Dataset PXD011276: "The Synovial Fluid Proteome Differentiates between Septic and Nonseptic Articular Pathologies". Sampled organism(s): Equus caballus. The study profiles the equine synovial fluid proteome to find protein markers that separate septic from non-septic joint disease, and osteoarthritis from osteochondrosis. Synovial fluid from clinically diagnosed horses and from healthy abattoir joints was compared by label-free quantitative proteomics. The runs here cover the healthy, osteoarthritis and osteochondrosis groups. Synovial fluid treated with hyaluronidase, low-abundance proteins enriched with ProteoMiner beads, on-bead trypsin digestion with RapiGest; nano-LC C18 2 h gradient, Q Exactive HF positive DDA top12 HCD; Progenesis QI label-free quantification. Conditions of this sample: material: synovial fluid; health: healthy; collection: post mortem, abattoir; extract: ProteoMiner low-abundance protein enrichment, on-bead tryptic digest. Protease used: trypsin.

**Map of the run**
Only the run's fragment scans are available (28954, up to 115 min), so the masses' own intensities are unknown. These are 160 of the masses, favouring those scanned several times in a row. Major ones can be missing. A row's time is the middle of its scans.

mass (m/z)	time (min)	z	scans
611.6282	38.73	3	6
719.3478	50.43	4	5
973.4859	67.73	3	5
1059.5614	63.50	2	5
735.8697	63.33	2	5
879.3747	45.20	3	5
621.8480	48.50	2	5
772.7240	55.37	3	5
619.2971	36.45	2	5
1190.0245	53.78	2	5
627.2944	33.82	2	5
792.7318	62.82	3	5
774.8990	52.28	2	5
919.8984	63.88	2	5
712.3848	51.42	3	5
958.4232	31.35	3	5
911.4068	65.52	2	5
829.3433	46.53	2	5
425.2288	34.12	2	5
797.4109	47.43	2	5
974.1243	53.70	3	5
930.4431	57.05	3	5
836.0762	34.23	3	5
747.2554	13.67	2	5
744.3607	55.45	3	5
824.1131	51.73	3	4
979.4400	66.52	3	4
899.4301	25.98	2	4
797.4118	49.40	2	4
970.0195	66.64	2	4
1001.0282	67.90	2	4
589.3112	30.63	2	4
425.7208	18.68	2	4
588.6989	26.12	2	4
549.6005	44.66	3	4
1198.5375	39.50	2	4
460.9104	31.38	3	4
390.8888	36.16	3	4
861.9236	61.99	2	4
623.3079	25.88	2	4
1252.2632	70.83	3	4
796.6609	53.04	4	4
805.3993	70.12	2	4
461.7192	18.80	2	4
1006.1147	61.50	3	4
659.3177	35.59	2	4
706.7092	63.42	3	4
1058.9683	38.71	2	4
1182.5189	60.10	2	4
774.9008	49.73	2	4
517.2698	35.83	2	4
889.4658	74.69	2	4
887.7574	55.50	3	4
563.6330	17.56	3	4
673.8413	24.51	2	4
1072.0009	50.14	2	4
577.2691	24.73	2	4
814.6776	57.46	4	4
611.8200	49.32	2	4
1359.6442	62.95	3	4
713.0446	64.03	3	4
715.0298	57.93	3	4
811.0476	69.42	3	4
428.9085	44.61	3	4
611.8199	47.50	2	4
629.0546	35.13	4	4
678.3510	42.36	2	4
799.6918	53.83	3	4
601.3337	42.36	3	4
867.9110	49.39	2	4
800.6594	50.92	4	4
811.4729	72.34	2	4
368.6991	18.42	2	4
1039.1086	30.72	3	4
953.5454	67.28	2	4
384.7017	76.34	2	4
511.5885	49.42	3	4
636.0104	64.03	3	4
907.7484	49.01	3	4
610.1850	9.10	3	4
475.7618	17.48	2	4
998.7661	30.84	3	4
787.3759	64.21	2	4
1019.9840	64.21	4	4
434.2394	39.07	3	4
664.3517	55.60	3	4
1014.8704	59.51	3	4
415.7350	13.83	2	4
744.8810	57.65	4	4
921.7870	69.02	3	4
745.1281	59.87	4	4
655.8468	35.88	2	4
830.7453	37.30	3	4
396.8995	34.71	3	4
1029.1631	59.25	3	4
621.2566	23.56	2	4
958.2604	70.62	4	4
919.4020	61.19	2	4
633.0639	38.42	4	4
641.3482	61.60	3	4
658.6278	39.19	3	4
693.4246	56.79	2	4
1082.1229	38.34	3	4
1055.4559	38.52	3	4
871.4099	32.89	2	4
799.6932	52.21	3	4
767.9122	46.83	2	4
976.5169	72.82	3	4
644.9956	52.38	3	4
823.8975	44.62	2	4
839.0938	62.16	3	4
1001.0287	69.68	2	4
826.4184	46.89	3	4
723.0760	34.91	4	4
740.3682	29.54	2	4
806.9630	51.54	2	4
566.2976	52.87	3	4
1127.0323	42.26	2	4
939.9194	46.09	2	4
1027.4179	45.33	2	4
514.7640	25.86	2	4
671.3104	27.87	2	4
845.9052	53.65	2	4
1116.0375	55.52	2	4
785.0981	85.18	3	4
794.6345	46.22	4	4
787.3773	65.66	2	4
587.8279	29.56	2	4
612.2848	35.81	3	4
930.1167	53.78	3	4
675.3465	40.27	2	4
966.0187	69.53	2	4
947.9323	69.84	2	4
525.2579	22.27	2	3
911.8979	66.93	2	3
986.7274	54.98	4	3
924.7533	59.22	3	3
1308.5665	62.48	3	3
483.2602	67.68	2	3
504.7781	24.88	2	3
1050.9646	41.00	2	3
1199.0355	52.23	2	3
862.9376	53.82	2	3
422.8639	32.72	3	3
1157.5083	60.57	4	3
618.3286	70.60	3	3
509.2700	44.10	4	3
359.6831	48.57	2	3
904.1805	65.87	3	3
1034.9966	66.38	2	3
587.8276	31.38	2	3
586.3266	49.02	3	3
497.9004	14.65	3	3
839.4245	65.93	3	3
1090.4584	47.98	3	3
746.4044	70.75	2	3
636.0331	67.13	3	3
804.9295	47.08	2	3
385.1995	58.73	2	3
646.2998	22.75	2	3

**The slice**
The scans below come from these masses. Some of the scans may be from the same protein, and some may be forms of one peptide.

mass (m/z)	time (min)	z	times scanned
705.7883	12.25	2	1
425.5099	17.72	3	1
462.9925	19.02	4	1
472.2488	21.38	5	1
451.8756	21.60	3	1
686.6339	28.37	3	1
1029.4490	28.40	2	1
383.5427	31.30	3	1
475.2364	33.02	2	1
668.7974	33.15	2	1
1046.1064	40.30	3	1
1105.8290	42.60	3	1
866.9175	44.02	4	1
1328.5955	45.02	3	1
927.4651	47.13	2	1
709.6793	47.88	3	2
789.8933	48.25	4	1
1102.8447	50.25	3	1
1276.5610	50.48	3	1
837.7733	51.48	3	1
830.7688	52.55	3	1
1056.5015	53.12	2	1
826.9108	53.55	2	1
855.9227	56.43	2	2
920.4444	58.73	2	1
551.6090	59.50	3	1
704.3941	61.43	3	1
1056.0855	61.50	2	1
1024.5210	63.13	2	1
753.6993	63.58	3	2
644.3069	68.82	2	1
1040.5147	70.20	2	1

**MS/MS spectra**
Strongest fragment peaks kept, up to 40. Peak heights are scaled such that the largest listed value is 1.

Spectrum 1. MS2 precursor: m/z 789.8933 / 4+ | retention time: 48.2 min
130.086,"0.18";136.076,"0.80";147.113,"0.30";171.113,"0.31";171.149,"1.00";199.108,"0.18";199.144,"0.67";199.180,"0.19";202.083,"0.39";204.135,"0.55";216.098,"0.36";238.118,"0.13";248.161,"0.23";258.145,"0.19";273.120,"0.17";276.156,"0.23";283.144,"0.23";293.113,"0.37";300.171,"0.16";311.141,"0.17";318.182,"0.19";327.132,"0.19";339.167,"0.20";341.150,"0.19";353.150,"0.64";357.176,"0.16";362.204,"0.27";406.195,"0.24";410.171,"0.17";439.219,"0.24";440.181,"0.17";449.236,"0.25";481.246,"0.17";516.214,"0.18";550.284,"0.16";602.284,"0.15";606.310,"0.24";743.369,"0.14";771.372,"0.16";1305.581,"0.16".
Possible identities: {"VVESQNSAFPTGTIVLAHSGWTMHSISDGK": "60%", "another sequence or form": "40%"}
From: Prostaglandin reductase 1 (PTGR1, A0A9L0S2F1), if the peptide is right
Interpreted peaks:
m/z 171.149: a2
m/z 199.144: b2
m/z 204.135: y2
m/z 147.113: y1
m/z 606.310: y6
m/z 406.195: y4
m/z 130.086: y1-NH3
m/z 273.120: int NSA
m/z 1305.581: y12
m/z 357.176: int PTGT
m/z 743.369: y7

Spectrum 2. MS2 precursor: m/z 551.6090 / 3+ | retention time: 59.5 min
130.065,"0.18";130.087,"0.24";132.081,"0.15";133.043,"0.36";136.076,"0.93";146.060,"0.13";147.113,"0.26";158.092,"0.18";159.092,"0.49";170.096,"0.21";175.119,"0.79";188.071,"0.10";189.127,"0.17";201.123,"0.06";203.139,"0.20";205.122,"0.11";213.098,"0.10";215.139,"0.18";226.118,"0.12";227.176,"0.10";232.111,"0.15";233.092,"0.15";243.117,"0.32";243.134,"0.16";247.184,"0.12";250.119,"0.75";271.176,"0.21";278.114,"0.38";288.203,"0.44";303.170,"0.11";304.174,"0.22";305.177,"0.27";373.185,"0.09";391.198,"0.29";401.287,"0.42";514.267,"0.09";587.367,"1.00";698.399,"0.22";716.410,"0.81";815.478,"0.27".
Possible identities: {"NYLEGTC(cam)VEWLLR": "99%"}
From: Ig-like domain-containing protein (A0A3Q2HJE2)
Interpreted peaks:
m/z 587.367: y4
m/z 136.076: imm Y
m/z 716.410: y5
m/z 175.119: y1
m/z 250.119: a2
m/z 159.092: imm W
m/z 288.203: y2
m/z 401.287: y3
m/z 278.114: b2
m/z 133.043: imm C(cam)
m/z 391.198: b3
m/z 815.478: y6
m/z 698.399: y5-H2O
m/z 271.176: y2-NH3
m/z 215.139: int LE-CO
m/z 158.092: y1-NH3
m/z 243.134: int LE
m/z 227.176: int LL
m/z 373.185: b3-H2O

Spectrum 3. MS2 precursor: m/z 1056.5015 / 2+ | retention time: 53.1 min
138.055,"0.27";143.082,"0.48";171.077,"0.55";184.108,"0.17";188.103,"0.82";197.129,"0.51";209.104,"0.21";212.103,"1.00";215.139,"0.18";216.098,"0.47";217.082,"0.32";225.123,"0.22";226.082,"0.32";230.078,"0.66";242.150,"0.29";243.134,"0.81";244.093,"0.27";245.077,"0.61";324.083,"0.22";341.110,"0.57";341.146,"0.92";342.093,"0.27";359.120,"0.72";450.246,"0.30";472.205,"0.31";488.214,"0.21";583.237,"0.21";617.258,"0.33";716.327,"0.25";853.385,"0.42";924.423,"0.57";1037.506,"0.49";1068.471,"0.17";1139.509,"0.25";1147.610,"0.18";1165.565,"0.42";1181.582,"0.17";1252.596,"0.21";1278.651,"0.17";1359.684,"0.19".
Possible identities: {"NTPNEFEVHAIQLENDEI": "90%"}
From: Cell growth regulator with EF hand domain protein 1 (CGREF1, F6RYJ8)
Interpreted peaks:
m/z 341.146: int PNE
m/z 188.103: a2
m/z 243.134: y2-H2O
m/z 359.120: int END
m/z 341.110: int END-H2O
m/z 216.098: b2
m/z 617.258: int PNEFE
m/z 472.205: y4-H2O
m/z 450.246: int HAIQ
m/z 1139.509: b10
m/z 716.327: int PNEFEV
m/z 488.214: int PNEF
m/z 1252.596: b11
m/z 1181.582: y10
m/z 1068.471: b9

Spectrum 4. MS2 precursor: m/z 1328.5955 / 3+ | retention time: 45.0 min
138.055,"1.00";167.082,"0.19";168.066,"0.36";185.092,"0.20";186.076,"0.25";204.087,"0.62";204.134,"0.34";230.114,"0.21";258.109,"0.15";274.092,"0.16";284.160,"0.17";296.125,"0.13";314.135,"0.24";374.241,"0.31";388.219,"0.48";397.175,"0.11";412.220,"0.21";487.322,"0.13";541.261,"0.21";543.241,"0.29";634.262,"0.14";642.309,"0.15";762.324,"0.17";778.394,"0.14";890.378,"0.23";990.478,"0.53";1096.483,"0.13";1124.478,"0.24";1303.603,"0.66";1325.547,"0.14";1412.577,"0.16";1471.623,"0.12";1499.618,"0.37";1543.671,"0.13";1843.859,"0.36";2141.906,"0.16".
Possible identities: {"RC(cam)SETQQSFSNSSPTDTQVPSVQEPSEPDC(cam)MLGIGK": "90%"}
From: Plasminogen (PLG, A0A9L0SQ87)
Interpreted peaks:
m/z 1303.603: y12
m/z 990.478: y9
m/z 1499.618: b13
m/z 1843.859: y17
m/z 204.134: y2
m/z 374.241: y4
m/z 543.241: int PTDTQ
m/z 314.135: int PTD
m/z 1124.478: b9
m/z 890.378: b7
m/z 230.114: int TQ
m/z 541.261: int PSVQE
m/z 412.220: int QVPS
m/z 185.092: int SP
m/z 167.082: int SP-H2O
m/z 762.324: b6
m/z 284.160: int VPS
m/z 1412.577: b12
m/z 642.309: int PTDTQV
m/z 258.109: int QE
m/z 778.394: y7
m/z 1325.547: b11
m/z 634.262: b5
m/z 487.322: y5
m/z 1543.671: y14-NH3
m/z 1096.483: a9
m/z 296.125: int PTD-H2O
m/z 1471.623: a13

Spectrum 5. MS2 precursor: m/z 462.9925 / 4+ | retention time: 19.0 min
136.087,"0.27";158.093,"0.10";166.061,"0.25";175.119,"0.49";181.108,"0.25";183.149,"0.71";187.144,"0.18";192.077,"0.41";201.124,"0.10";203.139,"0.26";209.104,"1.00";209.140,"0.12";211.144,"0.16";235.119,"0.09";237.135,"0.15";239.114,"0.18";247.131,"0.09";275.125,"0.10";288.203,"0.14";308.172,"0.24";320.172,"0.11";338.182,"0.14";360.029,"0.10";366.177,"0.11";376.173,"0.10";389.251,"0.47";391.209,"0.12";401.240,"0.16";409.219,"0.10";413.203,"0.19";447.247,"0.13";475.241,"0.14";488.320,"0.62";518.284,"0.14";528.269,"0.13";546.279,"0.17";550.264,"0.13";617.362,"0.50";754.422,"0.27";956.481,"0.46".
Possible identities: {"AHVTHHPISDHEVTLR": "99%"}
From: Ig-like domain-containing protein (A0A3Q2HJE2)
Interpreted peaks:
m/z 209.104: b2
m/z 183.149: int PI-CO
m/z 488.320: y4
m/z 617.362: y5
m/z 175.119: y1
m/z 389.251: y3
m/z 956.481: y8
m/z 754.422: y6
m/z 181.108: a2
m/z 308.172: b3
m/z 413.203: int PISD
m/z 239.114: int TH
m/z 546.279: b5
m/z 211.144: int PI
m/z 237.135: int HV
m/z 338.182: int HVT
m/z 288.203: y2
m/z 518.284: a5
m/z 475.241: int HVTH
m/z 550.264: int PISDH
m/z 528.269: b5-H2O
m/z 209.140: int HV-CO
m/z 391.209: b4-H2O
m/z 366.177: int HEV
m/z 320.172: int HVT-H2O
m/z 275.125: int HH
m/z 158.093: y1-NH3
m/z 376.173: int THH
m/z 409.219: b4
m/z 201.124: int VT
m/z 235.119: int HP
m/z 247.131: int HH-CO

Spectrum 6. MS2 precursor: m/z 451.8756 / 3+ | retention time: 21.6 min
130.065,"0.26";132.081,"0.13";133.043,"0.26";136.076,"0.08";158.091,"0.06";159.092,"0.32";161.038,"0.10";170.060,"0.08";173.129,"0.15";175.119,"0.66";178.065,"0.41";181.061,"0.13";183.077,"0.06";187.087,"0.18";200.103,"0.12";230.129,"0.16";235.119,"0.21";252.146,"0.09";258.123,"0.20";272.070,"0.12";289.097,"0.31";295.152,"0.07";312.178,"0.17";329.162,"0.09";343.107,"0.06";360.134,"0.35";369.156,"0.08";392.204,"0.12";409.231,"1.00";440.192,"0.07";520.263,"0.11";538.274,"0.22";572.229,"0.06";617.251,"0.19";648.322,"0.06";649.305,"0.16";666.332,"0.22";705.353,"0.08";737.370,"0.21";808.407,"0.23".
Possible identities: {"C(cam)QAWAAQEPHR": "99%"}
From: Plasminogen (PLG, A0A9L0SQ87)
Interpreted peaks:
m/z 409.231: y3
m/z 175.119: y1
m/z 360.134: b3
m/z 159.092: imm W
m/z 289.097: b2
m/z 133.043: a1
m/z 808.407: y7
m/z 666.332: y5
m/z 538.274: y4
m/z 235.119: int PH
m/z 737.370: y6
m/z 258.123: int AW
m/z 617.251: b5
m/z 312.178: y2
m/z 230.129: int AW-CO
m/z 649.305: y5-NH3
m/z 272.070: b2-NH3
m/z 392.204: y3-NH3
m/z 200.103: int QA
m/z 520.263: y4-H2O
m/z 329.162: int AWA
m/z 295.152: y2-NH3
m/z 343.107: b3-NH3
m/z 158.091: y1-NH3
m/z 648.322: y5-H2O

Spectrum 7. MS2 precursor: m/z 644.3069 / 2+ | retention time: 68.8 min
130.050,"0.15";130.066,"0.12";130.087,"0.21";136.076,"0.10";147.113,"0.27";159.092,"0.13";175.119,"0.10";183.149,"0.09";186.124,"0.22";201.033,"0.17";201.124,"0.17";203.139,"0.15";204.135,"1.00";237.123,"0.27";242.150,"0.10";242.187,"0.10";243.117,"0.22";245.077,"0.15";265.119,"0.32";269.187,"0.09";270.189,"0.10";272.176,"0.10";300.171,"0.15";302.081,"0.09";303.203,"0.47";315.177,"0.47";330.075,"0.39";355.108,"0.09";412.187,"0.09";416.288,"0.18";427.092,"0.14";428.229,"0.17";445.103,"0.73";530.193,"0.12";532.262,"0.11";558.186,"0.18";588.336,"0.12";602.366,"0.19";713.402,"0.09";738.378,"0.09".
Possible identities: {"C(pyrocam)GEDLQWLVGK": "75%", "another sequence or form": "25%"}
From: Complement component C7 (C7, A0A9L0TLN0), if the peptide is right
Interpreted peaks:
m/z 204.135: y2
m/z 445.103: b4
m/z 303.203: y3
m/z 330.075: b3
m/z 147.113: y1
m/z 186.124: y2-H2O
m/z 130.087: y1-NH3
m/z 602.366: y5
m/z 416.288: y4
m/z 558.186: b5
m/z 428.229: int LQW
m/z 201.033: b2
m/z 245.077: int ED
m/z 300.171: int WL
m/z 427.092: b4-H2O
m/z 159.092: imm W
m/z 530.193: a5
m/z 242.150: int LQ
m/z 272.176: int WL-CO
m/z 713.402: y6-NH3
m/z 302.081: a3

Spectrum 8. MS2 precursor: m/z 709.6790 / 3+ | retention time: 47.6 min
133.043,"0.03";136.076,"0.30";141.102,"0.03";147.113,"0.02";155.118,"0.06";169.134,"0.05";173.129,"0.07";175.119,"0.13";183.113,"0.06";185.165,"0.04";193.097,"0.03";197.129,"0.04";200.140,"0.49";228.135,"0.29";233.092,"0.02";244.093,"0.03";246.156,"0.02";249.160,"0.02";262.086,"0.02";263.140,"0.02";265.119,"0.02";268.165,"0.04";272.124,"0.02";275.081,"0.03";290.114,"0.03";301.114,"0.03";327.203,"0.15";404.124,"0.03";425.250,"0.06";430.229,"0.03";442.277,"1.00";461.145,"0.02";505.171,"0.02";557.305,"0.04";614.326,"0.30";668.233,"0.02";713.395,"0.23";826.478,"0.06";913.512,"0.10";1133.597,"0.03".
Possible identities: {"NIVYTC(cam)NEGYSLVGDPVAR": "99%"}
From: Complement component C7 (C7, A0A9L0TLN0)
Interpreted peaks:
m/z 442.277: y4
m/z 200.140: a2
m/z 614.326: y6
m/z 136.076: imm Y
m/z 228.135: b2
m/z 713.395: y7
m/z 327.203: b3
m/z 175.119: y1
m/z 913.512: y9
m/z 425.250: y4-NH3
m/z 826.478: y8
m/z 169.134: int PV-CO
m/z 197.129: int PV
m/z 268.165: int PVA
m/z 557.305: y5
m/z 244.093: int NE
m/z 1133.597: y11
m/z 275.081: int C(cam)N
m/z 133.043: imm C(cam)
m/z 404.124: int C(cam)NE
m/z 301.114: int NEG
m/z 246.156: y2
m/z 461.145: int C(cam)NEG
m/z 265.119: int YT
m/z 505.171: int TC(cam)NE
m/z 262.086: int TC(cam)
m/z 263.140: int VY
m/z 272.124: int VGD

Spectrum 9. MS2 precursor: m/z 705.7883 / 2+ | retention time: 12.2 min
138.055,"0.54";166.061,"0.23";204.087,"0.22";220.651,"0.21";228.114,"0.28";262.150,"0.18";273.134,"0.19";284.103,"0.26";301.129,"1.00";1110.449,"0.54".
Possible identities: no reliable match

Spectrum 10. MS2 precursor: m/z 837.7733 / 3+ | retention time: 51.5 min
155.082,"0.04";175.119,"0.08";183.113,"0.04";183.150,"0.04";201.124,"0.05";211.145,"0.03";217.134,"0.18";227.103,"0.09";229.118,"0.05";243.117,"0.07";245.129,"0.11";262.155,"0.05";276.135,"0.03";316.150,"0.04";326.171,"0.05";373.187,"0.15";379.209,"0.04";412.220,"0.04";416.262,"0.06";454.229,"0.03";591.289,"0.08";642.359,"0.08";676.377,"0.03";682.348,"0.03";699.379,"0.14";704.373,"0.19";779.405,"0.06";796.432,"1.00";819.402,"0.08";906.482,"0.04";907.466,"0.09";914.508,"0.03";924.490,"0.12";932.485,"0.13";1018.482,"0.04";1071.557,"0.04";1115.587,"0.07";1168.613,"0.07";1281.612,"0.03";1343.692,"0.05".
Possible identities: {"LDPEVQHLPLSNPFQPGPEQLR": "99%"}
From: Cell growth regulator with EF hand domain protein 1 (CGREF1, F6RYJ8)
Interpreted peaks:
m/z 796.432: y7
m/z 704.373: int PEVQHL
m/z 217.134: int PF-CO
m/z 373.187: int PFQ
m/z 699.379: y6
m/z 932.485: b8
m/z 924.490: y8
m/z 245.129: int PF
m/z 907.466: y8-NH3
m/z 227.103: int PE
m/z 175.119: y1
m/z 642.359: y5
m/z 591.289: int PEVQH
m/z 819.402: b7
m/z 1168.613: y10
m/z 416.262: y3
m/z 779.405: y7-NH3
m/z 201.124: a2
m/z 1343.692: b12
m/z 326.171: b3
m/z 229.118: b2
m/z 183.150: int LP-CO
m/z 906.482: y8-H2O
m/z 412.220: int PLSN
m/z 379.209: int QHL
m/z 1071.557: y9
m/z 155.082: int PG
m/z 276.135: int FQ
m/z 211.145: int LP
m/z 454.229: int PEVQ
m/z 682.348: b6

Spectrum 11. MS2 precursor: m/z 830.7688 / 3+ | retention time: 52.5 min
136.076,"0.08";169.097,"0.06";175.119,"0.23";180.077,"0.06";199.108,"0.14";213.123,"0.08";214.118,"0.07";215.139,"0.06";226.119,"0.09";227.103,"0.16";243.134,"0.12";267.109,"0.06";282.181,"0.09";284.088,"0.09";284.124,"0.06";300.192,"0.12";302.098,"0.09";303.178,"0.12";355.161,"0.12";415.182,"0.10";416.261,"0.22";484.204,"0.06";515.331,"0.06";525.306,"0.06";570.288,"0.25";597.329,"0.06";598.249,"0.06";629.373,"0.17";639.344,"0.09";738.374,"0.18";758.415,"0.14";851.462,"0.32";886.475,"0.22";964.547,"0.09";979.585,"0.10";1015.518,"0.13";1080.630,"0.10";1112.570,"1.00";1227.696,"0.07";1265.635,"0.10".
Possible identities: {"(ac)-AVNKDPALLEGDLPEQENVLQR": "99%"}
From: Perilipin (PLIN1, F6ZV00)
Interpreted peaks:
m/z 1112.570: y9
m/z 851.462: b8
m/z 570.288: b5
m/z 175.119: y1
m/z 886.475: y7
m/z 416.261: y3
m/z 738.374: b7
m/z 629.373: y5
m/z 227.103: int PE
m/z 758.415: y6
m/z 199.108: int PE-CO
m/z 1015.518: y8
m/z 243.134: int LE
m/z 355.161: int PEQ
m/z 303.178: y2
m/z 1265.635: b12
m/z 415.182: int LEGD
m/z 302.098: int EGD
m/z 964.547: b9
m/z 282.181: int PAL
m/z 284.088: int EGD-H2O
m/z 213.123: b2
m/z 214.118: int VN
m/z 169.097: int PA
m/z 598.249: int PEQEN
m/z 284.124: int DPA
m/z 515.331: y4
m/z 215.139: int LE-CO
m/z 484.204: int PEQE

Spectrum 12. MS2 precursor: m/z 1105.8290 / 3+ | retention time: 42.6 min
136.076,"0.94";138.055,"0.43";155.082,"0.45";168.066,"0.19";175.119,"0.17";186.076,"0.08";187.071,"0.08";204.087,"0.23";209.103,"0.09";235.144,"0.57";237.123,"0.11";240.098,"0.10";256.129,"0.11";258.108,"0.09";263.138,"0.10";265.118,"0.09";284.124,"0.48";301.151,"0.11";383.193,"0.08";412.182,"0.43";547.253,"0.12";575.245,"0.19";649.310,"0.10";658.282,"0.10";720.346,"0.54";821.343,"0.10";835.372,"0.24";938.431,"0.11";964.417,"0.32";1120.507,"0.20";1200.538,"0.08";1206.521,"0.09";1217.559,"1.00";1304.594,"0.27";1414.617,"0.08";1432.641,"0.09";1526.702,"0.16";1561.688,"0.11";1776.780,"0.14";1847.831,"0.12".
Possible identities: {"VYPGEQYTYVMHASQEQSPGVEDANC(cam)VTR": "99%"}
From: Ceruloplasmin (CP, F6PQ46)
Interpreted peaks:
m/z 1217.559: y11
m/z 136.076: imm Y
m/z 235.144: a2
m/z 720.346: y6
m/z 284.124: int PGE
m/z 155.082: int PG
m/z 412.182: int PGEQ
m/z 964.417: y8
m/z 1304.594: y12
m/z 835.372: y7
m/z 1120.507: y10
m/z 575.245: int PGEQY
m/z 175.119: y1
m/z 1776.780: y16
m/z 1847.831: y17
m/z 237.123: int YT-CO
m/z 938.431: b8
m/z 1561.688: y14
m/z 649.310: y5
m/z 240.098: int EQ-H2O
m/z 263.138: b2
m/z 1432.641: y13
m/z 258.108: int EQ
m/z 265.118: int YT
m/z 209.103: int HA
m/z 187.071: int GE
m/z 383.193: int PGVE

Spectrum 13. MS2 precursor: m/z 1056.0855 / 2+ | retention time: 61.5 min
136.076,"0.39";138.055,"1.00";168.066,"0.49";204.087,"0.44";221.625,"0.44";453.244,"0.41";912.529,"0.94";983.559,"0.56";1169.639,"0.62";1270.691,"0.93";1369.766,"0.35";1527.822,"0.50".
Possible identities: {"ALQGTISAVTWAPAAVLGTAGR": "90%"}
From: Perilipin (PLIN1, F6ZV00)
Interpreted peaks:
m/z 912.529: y10
m/z 1270.691: y13
m/z 1169.639: y12
m/z 983.559: y11
m/z 1527.822: y16
m/z 453.244: b5-H2O
m/z 1369.766: y14

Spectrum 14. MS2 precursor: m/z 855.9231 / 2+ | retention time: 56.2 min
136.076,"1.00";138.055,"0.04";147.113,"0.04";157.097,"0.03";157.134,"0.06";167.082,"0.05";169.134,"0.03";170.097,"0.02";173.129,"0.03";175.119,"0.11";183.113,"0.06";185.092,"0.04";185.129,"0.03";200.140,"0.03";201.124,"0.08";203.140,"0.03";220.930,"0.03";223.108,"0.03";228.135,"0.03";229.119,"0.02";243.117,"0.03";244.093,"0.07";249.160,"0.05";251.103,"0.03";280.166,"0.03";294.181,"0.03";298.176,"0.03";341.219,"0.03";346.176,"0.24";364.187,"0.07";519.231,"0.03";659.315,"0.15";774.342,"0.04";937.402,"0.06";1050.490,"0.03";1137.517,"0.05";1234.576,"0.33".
Possible identities: {"LSYLPSLYDYSAYR": "99%"}
From: Complement component C7 (C7, A0A9L0TLN0)
Interpreted peaks:
m/z 136.076: imm Y
m/z 1234.576: y10
m/z 346.176: b3-H2O
m/z 659.315: y5
m/z 175.119: y1
m/z 201.124: b2
m/z 364.187: b3
m/z 937.402: y7
m/z 183.113: b2-H2O
m/z 1137.517: y9
m/z 167.082: int PS-H2O
m/z 185.092: int PS
m/z 774.342: y6
m/z 298.176: int LPS
m/z 223.108: int SY-CO
m/z 251.103: int SY
m/z 280.166: int LPS-H2O
m/z 173.129: a2
m/z 1050.490: y8
m/z 157.097: int PS-CO

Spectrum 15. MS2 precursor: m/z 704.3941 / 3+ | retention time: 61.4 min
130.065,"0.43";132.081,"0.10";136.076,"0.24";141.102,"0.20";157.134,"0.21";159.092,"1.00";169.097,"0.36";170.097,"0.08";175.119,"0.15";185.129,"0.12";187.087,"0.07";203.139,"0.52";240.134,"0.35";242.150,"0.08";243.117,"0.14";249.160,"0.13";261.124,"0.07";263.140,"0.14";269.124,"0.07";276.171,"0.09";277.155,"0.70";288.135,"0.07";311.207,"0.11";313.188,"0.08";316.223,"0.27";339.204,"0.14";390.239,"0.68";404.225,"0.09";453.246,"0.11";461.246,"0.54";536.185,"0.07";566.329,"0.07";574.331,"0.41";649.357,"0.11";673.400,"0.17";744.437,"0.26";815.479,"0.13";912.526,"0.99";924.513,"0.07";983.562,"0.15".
Possible identities: {"ALQGTISAVTWAPAAVLGTAGR": "99%"}
From: Perilipin (PLIN1, F6ZV00)
Interpreted peaks:
m/z 159.092: imm W
m/z 912.526: y10
m/z 461.246: y5
m/z 574.331: y6
m/z 169.097: int AP
m/z 240.134: int APA
m/z 744.437: y8
m/z 157.134: a2
m/z 141.102: int AP-CO
m/z 673.400: y7
m/z 983.562: y11
m/z 175.119: y1
m/z 339.204: int PAAV
m/z 815.479: y9
m/z 185.129: b2
m/z 453.246: b5-H2O
m/z 404.225: y4
m/z 313.188: b3
m/z 242.150: int LQ
m/z 566.329: b6-H2O
m/z 288.135: int TW
m/z 924.513: b10-H2O

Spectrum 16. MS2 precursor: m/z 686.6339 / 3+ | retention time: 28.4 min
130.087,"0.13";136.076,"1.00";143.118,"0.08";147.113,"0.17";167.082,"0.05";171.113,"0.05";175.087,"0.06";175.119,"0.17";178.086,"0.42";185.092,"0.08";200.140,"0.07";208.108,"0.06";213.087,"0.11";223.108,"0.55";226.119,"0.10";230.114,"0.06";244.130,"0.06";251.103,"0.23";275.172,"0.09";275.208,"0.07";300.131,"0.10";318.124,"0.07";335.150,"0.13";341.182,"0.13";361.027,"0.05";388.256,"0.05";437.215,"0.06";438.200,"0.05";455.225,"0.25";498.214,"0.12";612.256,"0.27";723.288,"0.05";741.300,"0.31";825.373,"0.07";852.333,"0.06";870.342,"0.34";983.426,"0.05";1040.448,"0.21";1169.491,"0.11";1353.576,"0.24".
Possible identities: {"YSPDKNPSEGLEENYC(cam)R": "99%"}
From: Plasminogen (PLG, A0A9L0SQ87)
Interpreted peaks:
m/z 136.076: imm Y
m/z 223.108: a2
m/z 870.342: y6
m/z 741.300: y5
m/z 612.256: y4
m/z 455.225: int PDKN
m/z 1353.576: y11
m/z 251.103: b2
m/z 1040.448: y8
m/z 175.119: y1
m/z 335.150: y2
m/z 341.182: int PDK
m/z 498.214: y3
m/z 213.087: int PD
m/z 1169.491: y9
m/z 185.092: int SP
m/z 143.118: int GL-CO
m/z 318.124: y2-NH3
m/z 244.130: int DK
m/z 852.333: y6-H2O
m/z 983.426: y7
m/z 167.082: int SP-H2O
m/z 171.113: int GL
m/z 723.288: y5-H2O

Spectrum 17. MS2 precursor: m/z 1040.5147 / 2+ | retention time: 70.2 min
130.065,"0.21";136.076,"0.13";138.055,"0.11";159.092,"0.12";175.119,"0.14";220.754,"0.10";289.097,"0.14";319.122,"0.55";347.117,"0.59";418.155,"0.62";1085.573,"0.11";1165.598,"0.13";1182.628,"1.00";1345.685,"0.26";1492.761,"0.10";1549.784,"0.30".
Possible identities: {"C(cam)WALGFYPAEITLS(-h2o)WQR": "35%", "C(cam)WALGFYPAEIT(-h2o)LSWQR": "30%", "C(cam)WALGFYPAE(-h2o)ITLSWQR": "25%", "another sequence or form": "10%"}
From: a variant or close relative of Ig-like domain-containing protein (A0A3Q2HJE2)
Interpreted peaks for the leading candidate:
m/z 1182.628: y10
m/z 418.155: b3
m/z 347.117: b2
m/z 319.122: a2
m/z 1549.784: y13
m/z 1345.685: y11
m/z 175.119: y1
m/z 1165.598: y10-NH3
m/z 136.076: imm Y
m/z 159.092: imm W
m/z 1085.573: y9
m/z 1492.761: y12

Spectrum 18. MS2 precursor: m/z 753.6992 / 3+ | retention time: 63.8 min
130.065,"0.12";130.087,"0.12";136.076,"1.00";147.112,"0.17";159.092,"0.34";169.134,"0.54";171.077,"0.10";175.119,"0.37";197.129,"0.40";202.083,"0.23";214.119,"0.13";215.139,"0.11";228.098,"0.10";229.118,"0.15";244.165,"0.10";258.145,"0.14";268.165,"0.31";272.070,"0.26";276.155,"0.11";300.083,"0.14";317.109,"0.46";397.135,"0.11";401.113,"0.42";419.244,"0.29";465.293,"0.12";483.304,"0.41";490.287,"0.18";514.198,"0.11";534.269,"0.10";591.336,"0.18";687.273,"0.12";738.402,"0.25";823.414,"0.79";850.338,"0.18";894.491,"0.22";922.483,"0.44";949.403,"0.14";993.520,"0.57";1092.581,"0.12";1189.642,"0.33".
Possible identities: {"WGDAGAEYVVESTGVFTTLEK": "99%"}
From: Glyceraldehyde-3-phosphate dehydrogenase (GAPDH, A0A9L0SCR2)
Interpreted peaks:
m/z 136.076: imm Y
m/z 159.092: imm W
m/z 419.244: y7^2
m/z 738.402: y6
m/z 894.491: y8
m/z 591.336: y5
m/z 850.338: b8
m/z 490.287: y4
m/z 147.112: y1
m/z 258.145: y2-H2O
m/z 949.403: b9
m/z 687.273: b7
m/z 130.087: y1-NH3
m/z 276.155: y2
Further peaks fit a co-eluting peptide: SNDPVAVAFADMLR (2+, m/z 753.37): y1 175.119, b2 202.083, b3 317.109, y4 534.269, y7 823.414, y8 922.483, y9 993.520, y10 1092.581, y11 1189.642

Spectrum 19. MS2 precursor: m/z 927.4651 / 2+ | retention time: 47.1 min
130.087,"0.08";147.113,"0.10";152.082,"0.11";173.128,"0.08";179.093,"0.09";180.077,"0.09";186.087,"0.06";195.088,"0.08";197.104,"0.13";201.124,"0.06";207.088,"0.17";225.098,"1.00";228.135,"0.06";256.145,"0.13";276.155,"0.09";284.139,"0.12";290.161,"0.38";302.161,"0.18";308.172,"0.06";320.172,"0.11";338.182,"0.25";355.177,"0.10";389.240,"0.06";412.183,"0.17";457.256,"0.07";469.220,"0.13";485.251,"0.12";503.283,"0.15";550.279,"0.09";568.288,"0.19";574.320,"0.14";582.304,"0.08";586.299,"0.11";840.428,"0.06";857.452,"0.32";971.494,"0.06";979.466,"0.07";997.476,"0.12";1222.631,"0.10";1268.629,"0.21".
Possible identities: {"HSIFTPEANPWANLEK": "99%"}
From: Plasminogen (PLG, A0A9L0SQ87)
Interpreted peaks:
m/z 225.098: b2
m/z 857.452: y7
m/z 338.182: b3
m/z 1268.629: y11
m/z 568.288: b5-H2O
m/z 412.183: int PEAN
m/z 207.088: b2-H2O
m/z 503.283: y4
m/z 574.320: y5
m/z 197.104: a2
m/z 469.220: int ANPW
m/z 256.145: int PW-CO
m/z 485.251: b4
m/z 997.476: b9
m/z 284.139: int PW
m/z 586.299: b5
m/z 320.172: b3-H2O
m/z 147.113: y1
m/z 355.177: int PWA
m/z 276.155: y2
m/z 582.304: int PWANL
m/z 130.087: y1-NH3
m/z 173.128: int SI-CO
m/z 979.466: b9-H2O
m/z 457.256: a4
m/z 201.124: int SI
m/z 228.135: int NL
m/z 840.428: y7-NH3
m/z 389.240: y3
m/z 971.494: y8
m/z 186.087: int AN

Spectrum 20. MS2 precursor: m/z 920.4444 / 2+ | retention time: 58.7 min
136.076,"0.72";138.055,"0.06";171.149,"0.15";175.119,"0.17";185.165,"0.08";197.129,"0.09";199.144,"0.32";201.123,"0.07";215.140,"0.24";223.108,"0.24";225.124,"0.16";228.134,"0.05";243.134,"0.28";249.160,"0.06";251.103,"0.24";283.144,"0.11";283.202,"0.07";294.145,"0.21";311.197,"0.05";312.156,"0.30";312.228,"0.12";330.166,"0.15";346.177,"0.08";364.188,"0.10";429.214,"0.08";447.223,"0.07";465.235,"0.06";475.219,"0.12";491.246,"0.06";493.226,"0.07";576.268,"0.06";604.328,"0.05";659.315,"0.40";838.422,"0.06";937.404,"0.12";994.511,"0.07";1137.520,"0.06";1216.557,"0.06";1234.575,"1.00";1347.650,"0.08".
Compared with scan 14, this peptide measures about 129.04 Da heavier. Recurring here: scan 14's y1, y5, y7, y9 and y10. Moved by the same mass: that scan's b2 to 330.166 (b3 here), b3 to 493.226 (b4 here).
Possible identities: {"ELSYLPSLYDYSAYR": "99%"}
From: Complement component C7 (C7, A0A9L0TLN0)
Interpreted peaks:
m/z 1234.575: y10
m/z 136.076: imm Y
m/z 659.315: y5
m/z 312.156: b3-H2O
m/z 243.134: b2
m/z 223.108: int SY-CO
m/z 215.140: a2
m/z 251.103: int SY
m/z 175.119: y1
m/z 225.124: b2-H2O
m/z 330.166: b3
m/z 937.404: y7
m/z 475.219: b4-H2O
m/z 364.188: int LSY
m/z 1347.650: y11
m/z 346.177: int LSY-H2O
m/z 493.226: b4
m/z 201.123: int LS
m/z 1137.520: y9
m/z 465.235: a4
m/z 576.268: int PSLYD
m/z 1216.557: y10-H2O

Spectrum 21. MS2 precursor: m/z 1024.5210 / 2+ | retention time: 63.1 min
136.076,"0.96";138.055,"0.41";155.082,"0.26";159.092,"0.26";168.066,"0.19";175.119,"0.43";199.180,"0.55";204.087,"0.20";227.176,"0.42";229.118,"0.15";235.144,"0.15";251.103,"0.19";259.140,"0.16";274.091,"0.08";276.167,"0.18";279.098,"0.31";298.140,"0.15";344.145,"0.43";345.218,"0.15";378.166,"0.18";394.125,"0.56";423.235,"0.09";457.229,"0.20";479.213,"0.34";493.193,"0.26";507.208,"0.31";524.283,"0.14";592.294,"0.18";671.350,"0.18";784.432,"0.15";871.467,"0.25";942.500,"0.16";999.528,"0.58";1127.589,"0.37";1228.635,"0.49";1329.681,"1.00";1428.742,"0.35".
Possible identities: {"ILDDYVTTQGASLFTFTR": "99%"}
From: Plasminogen (PLG, A0A9L0SQ87)
Interpreted peaks:
m/z 1329.681: y12
m/z 136.076: imm Y
m/z 999.528: y9
m/z 394.125: int DDY
m/z 199.180: a2
m/z 1228.635: y11
m/z 175.119: y1
m/z 344.145: int LDD
m/z 227.176: b2
m/z 1127.589: y10
m/z 1428.742: y13
m/z 479.213: int DYVT
m/z 507.208: int LDDY
m/z 279.098: int DY
m/z 493.193: int DDYV
m/z 871.467: y7
m/z 457.229: b4
m/z 251.103: int DY-CO
m/z 671.350: y5
m/z 276.167: y2
m/z 378.166: int DYV
m/z 942.500: y8
m/z 259.140: y2-NH3
m/z 784.432: y6
m/z 229.118: int LD
m/z 524.283: y4
m/z 423.235: y3

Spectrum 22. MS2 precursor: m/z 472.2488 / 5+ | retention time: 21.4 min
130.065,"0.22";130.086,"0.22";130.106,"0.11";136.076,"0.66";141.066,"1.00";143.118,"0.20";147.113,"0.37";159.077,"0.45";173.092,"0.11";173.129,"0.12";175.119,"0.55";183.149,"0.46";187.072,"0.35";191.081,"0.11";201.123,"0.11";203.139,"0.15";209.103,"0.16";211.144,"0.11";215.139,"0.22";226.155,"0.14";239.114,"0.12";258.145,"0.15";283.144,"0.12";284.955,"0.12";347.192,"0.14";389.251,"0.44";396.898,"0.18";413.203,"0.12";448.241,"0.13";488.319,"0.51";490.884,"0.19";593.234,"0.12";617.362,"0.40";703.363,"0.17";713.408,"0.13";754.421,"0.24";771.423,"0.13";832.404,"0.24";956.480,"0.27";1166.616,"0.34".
Compared with scan 5, the neutral mass is about 508.27 Da heavier. Shared peaks include scan 5's y1, y3, y4, y5, y6 and y8.
Possible identities: {"ADPPKAHVTHHPISDHEVTLR": "90%"}
From: Ig-like domain-containing protein (A0A3Q2HJE2)
Interpreted peaks:
m/z 175.119: y1
m/z 488.319: y4
m/z 159.077: a2
m/z 389.251: y3
m/z 617.362: y5
m/z 187.072: b2
m/z 1166.616: y10
m/z 956.480: y8
m/z 754.421: y6
m/z 413.203: int PISD

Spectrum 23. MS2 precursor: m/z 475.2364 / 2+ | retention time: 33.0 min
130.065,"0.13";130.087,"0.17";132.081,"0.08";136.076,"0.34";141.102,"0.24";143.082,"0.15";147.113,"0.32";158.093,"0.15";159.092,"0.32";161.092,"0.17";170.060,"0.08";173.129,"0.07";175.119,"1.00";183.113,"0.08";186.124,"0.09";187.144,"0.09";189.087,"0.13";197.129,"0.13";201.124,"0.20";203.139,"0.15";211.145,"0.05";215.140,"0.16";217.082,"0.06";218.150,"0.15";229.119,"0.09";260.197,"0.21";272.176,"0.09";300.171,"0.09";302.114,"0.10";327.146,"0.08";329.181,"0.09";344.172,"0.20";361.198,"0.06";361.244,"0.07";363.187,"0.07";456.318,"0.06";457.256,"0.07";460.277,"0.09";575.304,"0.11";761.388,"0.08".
Possible identities: {"STWDLEAK": "99%"}
From: Gasdermin C (LOC100068487, A0A9L0R331)
Interpreted peaks:
m/z 147.113: y1
m/z 159.092: imm W
m/z 201.124: y2-NH3
m/z 130.087: y1-NH3
m/z 161.092: a2
m/z 218.150: y2
m/z 189.087: b2
m/z 575.304: y5
m/z 329.181: y3-H2O
m/z 460.277: y4
m/z 761.388: y6

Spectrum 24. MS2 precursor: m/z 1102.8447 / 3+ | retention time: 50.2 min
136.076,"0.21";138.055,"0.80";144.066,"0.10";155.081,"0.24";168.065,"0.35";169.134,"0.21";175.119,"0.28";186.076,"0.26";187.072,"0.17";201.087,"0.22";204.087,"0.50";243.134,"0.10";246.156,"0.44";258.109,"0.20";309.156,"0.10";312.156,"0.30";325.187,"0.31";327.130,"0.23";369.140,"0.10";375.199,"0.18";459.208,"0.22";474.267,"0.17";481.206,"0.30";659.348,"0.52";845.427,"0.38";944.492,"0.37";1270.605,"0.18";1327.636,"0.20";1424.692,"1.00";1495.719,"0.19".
Possible identities: {"ESLEPVQEAGGQAEAEGEAPGPGGDVWGQVEAR": "90%"}
From: Cell growth regulator with EF hand domain protein 1 (CGREF1, F6RYJ8)
Interpreted peaks:
m/z 1424.692: y14
m/z 659.348: y6
m/z 246.156: y2
m/z 845.427: y7
m/z 944.492: y8
m/z 325.187: int PVQ
m/z 312.156: b3-H2O
m/z 481.206: int PGPGGD
m/z 175.119: y1
m/z 155.081: int PG
m/z 327.130: int PGGD
m/z 201.087: int EA
m/z 459.208: b4
m/z 258.109: int QE
m/z 1327.636: y13
m/z 1495.719: y15
m/z 375.199: y3
m/z 1270.605: y12
m/z 187.072: int EG
m/z 474.267: y4
m/z 243.134: int LE
m/z 309.156: int PGPG

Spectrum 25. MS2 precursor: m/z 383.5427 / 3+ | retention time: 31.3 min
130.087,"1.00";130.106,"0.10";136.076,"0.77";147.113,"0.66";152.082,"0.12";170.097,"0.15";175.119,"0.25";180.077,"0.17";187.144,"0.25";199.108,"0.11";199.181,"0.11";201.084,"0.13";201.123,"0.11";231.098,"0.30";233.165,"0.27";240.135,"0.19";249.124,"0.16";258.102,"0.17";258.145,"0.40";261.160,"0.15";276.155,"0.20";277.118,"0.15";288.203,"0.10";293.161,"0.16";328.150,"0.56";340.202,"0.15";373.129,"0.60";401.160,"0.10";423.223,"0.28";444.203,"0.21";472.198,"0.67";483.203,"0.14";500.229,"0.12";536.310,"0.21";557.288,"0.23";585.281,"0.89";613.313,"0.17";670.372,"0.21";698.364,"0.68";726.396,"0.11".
Possible identities: {"M(ox)RD(-h2o)VILFEK": "90%"}
From: Plasminogen (PLG, A0A9L0SQ87)
Interpreted peaks:
m/z 130.087: y1-NH3
m/z 147.113: y1
m/z 258.145: y2-H2O
m/z 423.223: y3
m/z 536.310: y4
m/z 276.155: y2
m/z 613.313: b5
m/z 483.203: b4-NH3
m/z 201.084: b3^2
m/z 500.229: b4
m/z 726.396: b6
m/z 401.160: b3

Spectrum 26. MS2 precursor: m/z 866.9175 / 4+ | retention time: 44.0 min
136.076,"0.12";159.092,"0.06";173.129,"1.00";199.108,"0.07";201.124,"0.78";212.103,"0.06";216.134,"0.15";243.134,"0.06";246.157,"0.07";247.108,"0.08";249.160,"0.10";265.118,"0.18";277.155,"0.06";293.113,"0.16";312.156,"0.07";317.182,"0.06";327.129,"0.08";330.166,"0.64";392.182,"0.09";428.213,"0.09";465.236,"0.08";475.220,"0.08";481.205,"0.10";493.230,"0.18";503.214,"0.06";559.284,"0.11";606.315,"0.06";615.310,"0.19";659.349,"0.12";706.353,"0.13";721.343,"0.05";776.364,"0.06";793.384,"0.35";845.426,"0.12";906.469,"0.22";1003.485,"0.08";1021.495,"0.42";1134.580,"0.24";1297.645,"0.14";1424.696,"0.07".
Possible identities: {"RESLEPVQEAGGQAEAEGEAPGPGGDVWGQVEAR selected as M+2": "60%", "another sequence or form": "40%"}
From: Cell growth regulator with EF hand domain protein 1 (CGREF1, F6RYJ8), if the peptide is right
Interpreted peaks:
m/z 615.310: b5
m/z 659.349: y6
m/z 845.426: y7
m/z 1424.696: y14
m/z 246.157: y2
m/z 159.092: imm W

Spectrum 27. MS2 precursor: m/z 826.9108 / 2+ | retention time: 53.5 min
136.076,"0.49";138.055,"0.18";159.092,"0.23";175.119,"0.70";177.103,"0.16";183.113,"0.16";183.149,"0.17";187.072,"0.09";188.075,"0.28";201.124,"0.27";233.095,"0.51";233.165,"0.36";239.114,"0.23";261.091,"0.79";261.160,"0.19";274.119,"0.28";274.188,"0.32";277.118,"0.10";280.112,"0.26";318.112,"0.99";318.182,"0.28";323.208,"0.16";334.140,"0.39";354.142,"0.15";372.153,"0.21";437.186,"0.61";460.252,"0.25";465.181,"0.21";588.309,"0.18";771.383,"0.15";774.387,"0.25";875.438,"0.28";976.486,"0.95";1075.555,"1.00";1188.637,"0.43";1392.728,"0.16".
Possible identities: {"MEGFIVTTWQGEVR": "99%"}
From: Prostaglandin reductase 1 (PTGR1, A0A9L0S2F1)
Interpreted peaks:
m/z 1075.555: y9
m/z 318.112: b3
m/z 976.486: y8
m/z 261.091: b2
m/z 175.119: y1
m/z 437.186: a4
m/z 233.095: a2
m/z 1188.637: y10
m/z 334.140: int EGF
m/z 233.165: int FI-CO
m/z 274.188: y2
m/z 875.438: y7
m/z 318.182: int GFI
m/z 201.124: int VT
m/z 774.387: y6
m/z 460.252: y4
m/z 159.092: imm W
m/z 465.181: b4
m/z 261.160: int FI
m/z 588.309: y5
m/z 1392.728: y12
m/z 183.113: int VT-H2O
m/z 187.072: int EG

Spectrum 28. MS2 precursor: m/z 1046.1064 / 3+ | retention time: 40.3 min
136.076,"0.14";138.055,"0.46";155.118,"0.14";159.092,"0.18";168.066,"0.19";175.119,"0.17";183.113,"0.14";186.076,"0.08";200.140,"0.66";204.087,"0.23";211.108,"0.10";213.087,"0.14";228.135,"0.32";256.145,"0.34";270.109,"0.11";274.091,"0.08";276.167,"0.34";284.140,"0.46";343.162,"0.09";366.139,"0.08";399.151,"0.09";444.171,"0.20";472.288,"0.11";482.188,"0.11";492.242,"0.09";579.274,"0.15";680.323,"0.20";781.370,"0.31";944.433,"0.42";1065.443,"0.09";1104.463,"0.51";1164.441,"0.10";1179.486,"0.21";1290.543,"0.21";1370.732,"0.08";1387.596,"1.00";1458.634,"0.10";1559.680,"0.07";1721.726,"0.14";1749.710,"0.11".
Possible identities: {"NLDENYC(cam)RNPDGETAPWC(cam)YTTSSETR": "99%"}
From: Plasminogen (PLG, A0A9L0SQ87)
Interpreted peaks:
m/z 1387.596: y11
m/z 200.140: a2
m/z 1104.463: y9
m/z 284.140: int PW
m/z 944.433: y8
m/z 276.167: y2
m/z 256.145: int PW-CO
m/z 228.135: b2
m/z 781.370: y7
m/z 1290.543: y10
m/z 1179.486: b9
m/z 680.323: y6
m/z 444.171: int PWC(cam)
m/z 159.092: imm W
m/z 175.119: y1
m/z 579.274: y5
m/z 136.076: imm Y
m/z 1721.726: a15
m/z 213.087: int PD
m/z 1749.710: b15
m/z 270.109: int PDG
m/z 1458.634: y12
m/z 211.108: b2-NH3
m/z 1065.443: b8
m/z 399.151: int PDGE
m/z 343.162: b3
m/z 492.242: y4
m/z 1559.680: y13

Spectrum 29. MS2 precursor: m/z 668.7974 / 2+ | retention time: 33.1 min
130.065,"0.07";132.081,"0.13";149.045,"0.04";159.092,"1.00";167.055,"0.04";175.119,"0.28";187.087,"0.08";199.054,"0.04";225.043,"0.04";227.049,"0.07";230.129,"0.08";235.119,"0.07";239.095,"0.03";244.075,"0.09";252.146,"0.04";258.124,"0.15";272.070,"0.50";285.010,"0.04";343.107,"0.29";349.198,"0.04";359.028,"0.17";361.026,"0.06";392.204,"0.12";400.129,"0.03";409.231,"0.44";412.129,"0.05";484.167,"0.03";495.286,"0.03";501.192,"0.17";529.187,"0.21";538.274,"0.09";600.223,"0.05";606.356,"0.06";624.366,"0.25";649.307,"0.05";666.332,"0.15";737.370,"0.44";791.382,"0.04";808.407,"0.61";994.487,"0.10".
Against scan 6, this peptide measures about 17.02 Da lighter. Recurring here: scan 6's y1, y3, y4, y5, y6 and y7. Shifted by that mass: that scan's b2 to 272.070, b3 to 343.107, b5 to 600.223.
Possible identities: {"C(cam)Q(-nh3)AWAAQEPHR": "75%", "another sequence or form": "25%"}
From: Plasminogen (PLG, A0A9L0SQ87), if the peptide is right
Interpreted peaks:
m/z 159.092: imm W
m/z 808.407: y7
m/z 272.070: b2
m/z 409.231: y3
m/z 737.370: y6
m/z 343.107: b3
m/z 175.119: y1
m/z 529.187: b4
m/z 501.192: a4
m/z 666.332: y5
m/z 258.124: int AW
m/z 392.204: y3-NH3
m/z 994.487: y8
m/z 538.274: y4
m/z 244.075: a2
m/z 230.129: int AW-CO
m/z 235.119: int PH
m/z 600.223: b5
m/z 649.307: y5-NH3
m/z 791.382: y7-NH3

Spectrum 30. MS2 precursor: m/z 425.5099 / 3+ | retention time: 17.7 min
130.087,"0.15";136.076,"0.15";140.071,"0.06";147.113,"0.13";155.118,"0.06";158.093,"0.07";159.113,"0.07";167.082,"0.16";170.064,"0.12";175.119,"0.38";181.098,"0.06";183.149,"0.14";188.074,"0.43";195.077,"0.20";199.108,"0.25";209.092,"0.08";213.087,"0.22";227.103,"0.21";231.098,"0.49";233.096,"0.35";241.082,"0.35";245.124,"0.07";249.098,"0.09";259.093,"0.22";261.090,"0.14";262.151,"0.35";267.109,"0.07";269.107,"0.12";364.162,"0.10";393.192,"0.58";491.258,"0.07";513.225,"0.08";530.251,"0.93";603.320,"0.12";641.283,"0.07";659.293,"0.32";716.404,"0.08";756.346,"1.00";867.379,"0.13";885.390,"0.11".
Possible identities: {"MEEEPEHMSR": "99%"}
From: Cell growth regulator with EF hand domain protein 1 (CGREF1, F6RYJ8)
Interpreted peaks:
m/z 756.346: y6
m/z 530.251: y4
m/z 393.192: y3
m/z 231.098: int EE-CO
m/z 175.119: y1
m/z 241.082: int EE-H2O
m/z 233.096: a2
m/z 262.151: y2
m/z 659.293: y5
m/z 199.108: int EP-CO
m/z 259.093: int EE
m/z 227.103: int EP
m/z 261.090: b2
m/z 867.379: y7-H2O
m/z 269.107: int HM
m/z 885.390: y7
m/z 364.162: int PEH
m/z 249.098: int EH-H2O
m/z 209.092: int EP-H2O
m/z 513.225: y4-NH3
m/z 158.093: y1-NH3
m/z 641.283: y5-H2O
m/z 267.109: int EH
m/z 245.124: y2-NH3

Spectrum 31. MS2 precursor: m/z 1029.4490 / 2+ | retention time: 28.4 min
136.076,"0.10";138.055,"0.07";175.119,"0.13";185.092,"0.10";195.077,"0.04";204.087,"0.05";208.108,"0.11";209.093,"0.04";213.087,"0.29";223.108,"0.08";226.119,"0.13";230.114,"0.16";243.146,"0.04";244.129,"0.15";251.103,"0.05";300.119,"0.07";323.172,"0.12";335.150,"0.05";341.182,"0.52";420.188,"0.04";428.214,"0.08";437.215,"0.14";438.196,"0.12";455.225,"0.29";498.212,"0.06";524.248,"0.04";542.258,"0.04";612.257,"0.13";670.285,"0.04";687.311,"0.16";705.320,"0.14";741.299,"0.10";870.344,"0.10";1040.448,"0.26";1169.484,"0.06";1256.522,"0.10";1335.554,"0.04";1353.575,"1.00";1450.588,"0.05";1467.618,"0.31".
The same neutral mass as scan 16, in a different charge state and at about the same time. Recurring here: that scan's y2, y3, y4, y5, y6, y8, y9 and y11.
Possible identities: {"YSPDKNPSEGLEENYC(cam)R": "99%"}
From: Plasminogen (PLG, A0A9L0SQ87)
Interpreted peaks:
m/z 1353.575: y11
m/z 341.182: int PDK
m/z 1467.618: y12
m/z 455.225: int PDKN
m/z 213.087: int PD
m/z 1040.448: y8
m/z 687.311: b6-H2O
m/z 244.129: int DK
m/z 705.320: b6
m/z 612.257: y4
m/z 175.119: y1
m/z 185.092: int SP
m/z 870.344: y6
m/z 136.076: imm Y
m/z 1256.522: y10
m/z 741.299: y5
m/z 223.108: a2
m/z 428.214: int SPDK
m/z 300.119: int SPD
m/z 1169.484: y9
m/z 498.212: y3
m/z 251.103: b2
m/z 335.150: y2
m/z 1450.588: y12-NH3
m/z 243.146: int KN
m/z 1335.554: y11-H2O

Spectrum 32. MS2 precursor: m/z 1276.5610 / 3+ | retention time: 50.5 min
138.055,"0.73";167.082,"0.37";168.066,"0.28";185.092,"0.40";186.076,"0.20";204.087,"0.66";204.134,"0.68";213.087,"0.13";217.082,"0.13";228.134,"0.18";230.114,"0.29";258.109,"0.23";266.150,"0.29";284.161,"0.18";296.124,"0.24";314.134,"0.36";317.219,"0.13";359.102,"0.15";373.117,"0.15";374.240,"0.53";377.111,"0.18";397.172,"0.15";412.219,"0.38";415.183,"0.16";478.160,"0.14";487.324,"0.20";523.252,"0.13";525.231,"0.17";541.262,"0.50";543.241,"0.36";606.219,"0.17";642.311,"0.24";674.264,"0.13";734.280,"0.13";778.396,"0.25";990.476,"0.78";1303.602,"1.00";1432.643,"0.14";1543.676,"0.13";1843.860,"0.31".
Compared with scan 4, this peptide measures about 156.10 Da lighter. Shared peaks include scan 4's y2, y4, y5, y7, y9, y12 and y17. Moved by the same mass: scan 4's b5 to 478.160 (b4 here), b6 to 606.219 (b5 here), b7 to 734.280 (b6 here).
Possible identities: {"C(cam)SETQQSFSNSSPTDTQVPSVQEPSEPDC(cam)MLGIGK": "90%"}
From: Plasminogen (PLG, A0A9L0SQ87)
Interpreted peaks:
m/z 1303.602: y12
m/z 990.476: y9
m/z 204.134: y2
m/z 374.240: y4
m/z 541.262: int PSVQE
m/z 185.092: int SP
m/z 412.219: int QVPS
m/z 167.082: int SP-H2O
m/z 543.241: int PTDTQ
m/z 314.134: int PTD
m/z 1843.860: y17
m/z 266.150: int VPS-H2O
m/z 230.114: int TQ
m/z 778.396: y7
m/z 296.124: int PTD-H2O
m/z 642.311: int PTDTQV
m/z 258.109: int QE
m/z 487.324: y5
m/z 228.134: int QV
m/z 377.111: b3
m/z 284.161: int VPS
m/z 606.219: b5
m/z 415.183: int PTDT
m/z 359.102: b3-H2O
m/z 373.117: int PDC(cam)
m/z 1432.643: y13
m/z 478.160: b4
m/z 674.264: int PDC(cam)MLG
m/z 1543.676: y14-NH3
m/z 213.087: int PD
m/z 317.219: y3
m/z 734.280: b6
m/z 217.082: int SE

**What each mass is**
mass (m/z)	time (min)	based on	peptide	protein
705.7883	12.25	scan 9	unknown	-
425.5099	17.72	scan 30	MEEEPEHMSR	CGREF1
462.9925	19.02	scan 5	AHVTHHPISDHEVTLR	Ig-like domain-containing protein (A0A3Q2HJE2)
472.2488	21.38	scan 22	ADPPKAHVTHHPISDHEVTLR	Ig-like domain-containing protein (A0A3Q2HJE2)
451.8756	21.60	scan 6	C(cam)QAWAAQEPHR	PLG
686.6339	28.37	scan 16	YSPDKNPSEGLEENYC(cam)R	PLG
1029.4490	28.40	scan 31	YSPDKNPSEGLEENYC(cam)R	PLG
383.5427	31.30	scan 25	M(ox)RD(-h2o)VILFEK	PLG
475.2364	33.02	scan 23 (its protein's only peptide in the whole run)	STWDLEAK	Gasdermin C (A0A9L0R331) (rests on one peptide)
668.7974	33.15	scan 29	C(cam)Q(-nh3)AWAAQEPHR (uncertain)	PLG, if the peptide is right
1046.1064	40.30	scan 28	NLDENYC(cam)RNPDGETAPWC(cam)YTTSSETR	PLG
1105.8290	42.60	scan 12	VYPGEQYTYVMHASQEQSPGVEDANC(cam)VTR	Ceruloplasmin (F6PQ46)
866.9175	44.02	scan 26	RESLEPVQEAGGQAEAEGEAPGPGGDVWGQVEAR selected as M+2 (uncertain)	CGREF1, if the peptide is right
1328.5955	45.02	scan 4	RC(cam)SETQQSFSNSSPTDTQVPSVQEPSEPDC(cam)MLGIGK	PLG
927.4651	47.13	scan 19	HSIFTPEANPWANLEK	PLG
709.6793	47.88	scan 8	NIVYTC(cam)NEGYSLVGDPVAR	Complement component C7 (A0A9L0TLN0)
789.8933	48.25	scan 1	VVESQNSAFPTGTIVLAHSGWTMHSISDGK (uncertain)	PTGR1, if the peptide is right
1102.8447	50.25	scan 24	ESLEPVQEAGGQAEAEGEAPGPGGDVWGQVEAR	CGREF1
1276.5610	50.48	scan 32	C(cam)SETQQSFSNSSPTDTQVPSVQEPSEPDC(cam)MLGIGK	PLG
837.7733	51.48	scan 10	LDPEVQHLPLSNPFQPGPEQLR	CGREF1
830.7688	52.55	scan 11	(ac)-AVNKDPALLEGDLPEQENVLQR	PLIN1
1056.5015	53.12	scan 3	NTPNEFEVHAIQLENDEI	CGREF1
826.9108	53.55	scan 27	MEGFIVTTWQGEVR	PTGR1
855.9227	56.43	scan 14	LSYLPSLYDYSAYR	Complement component C7 (A0A9L0TLN0)
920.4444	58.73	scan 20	ELSYLPSLYDYSAYR	Complement component C7 (A0A9L0TLN0)
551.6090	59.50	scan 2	NYLEGTC(cam)VEWLLR	Ig-like domain-containing protein (A0A3Q2HJE2)
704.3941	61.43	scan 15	ALQGTISAVTWAPAAVLGTAGR	PLIN1
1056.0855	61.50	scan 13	ALQGTISAVTWAPAAVLGTAGR	PLIN1
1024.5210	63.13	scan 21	ILDDYVTTQGASLFTFTR	PLG
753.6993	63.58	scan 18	WGDAGAEYVVESTGVFTTLEK	GAPDH
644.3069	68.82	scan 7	C(pyrocam)GEDLQWLVGK (uncertain)	Complement component C7 (A0A9L0TLN0), if the peptide is right
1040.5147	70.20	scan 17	C(cam)WALGFYPAEITLS(-h2o)WQR (site uncertain)	a variant or close relative of Ig-like domain-containing protein (A0A3Q2HJE2)

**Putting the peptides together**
- Scans 2, 5, 17 and 22: 4 peptides of Ig-like domain-containing protein (A0A3Q2HJE2) or of its close relatives.
- Scans 3, 10, 24 and 30: 4 peptides of Cell growth regulator with EF hand domain protein 1 (CGREF1, F6RYJ8). These scans cover residues 51-72, 84-93, 218-250 and 268-285 of its 285 residues. Scan 26 may belong here too.
- Scans 4, 6, 16, 19, 21, 25, 28, 31 and 32: 8 peptides of Plasminogen (PLG, A0A9L0SQ87). These scans cover residues 88-105, 155-163, 204-220, 385-410, 520-555 and 570-596 of its 878 residues. Scan 29 may belong here too.
- Scans 8, 14 and 20: 3 peptides of Complement component C7 (C7, A0A9L0TLN0). These scans cover residues 492-506 and 807-825 of its 1056 residues. Scan 7 may belong here too.
- Scans 11, 13 and 15: 2 peptides of Perilipin (PLIN1, F6ZV00). These scans cover residues 2-23 and 342-363 of its 522 residues.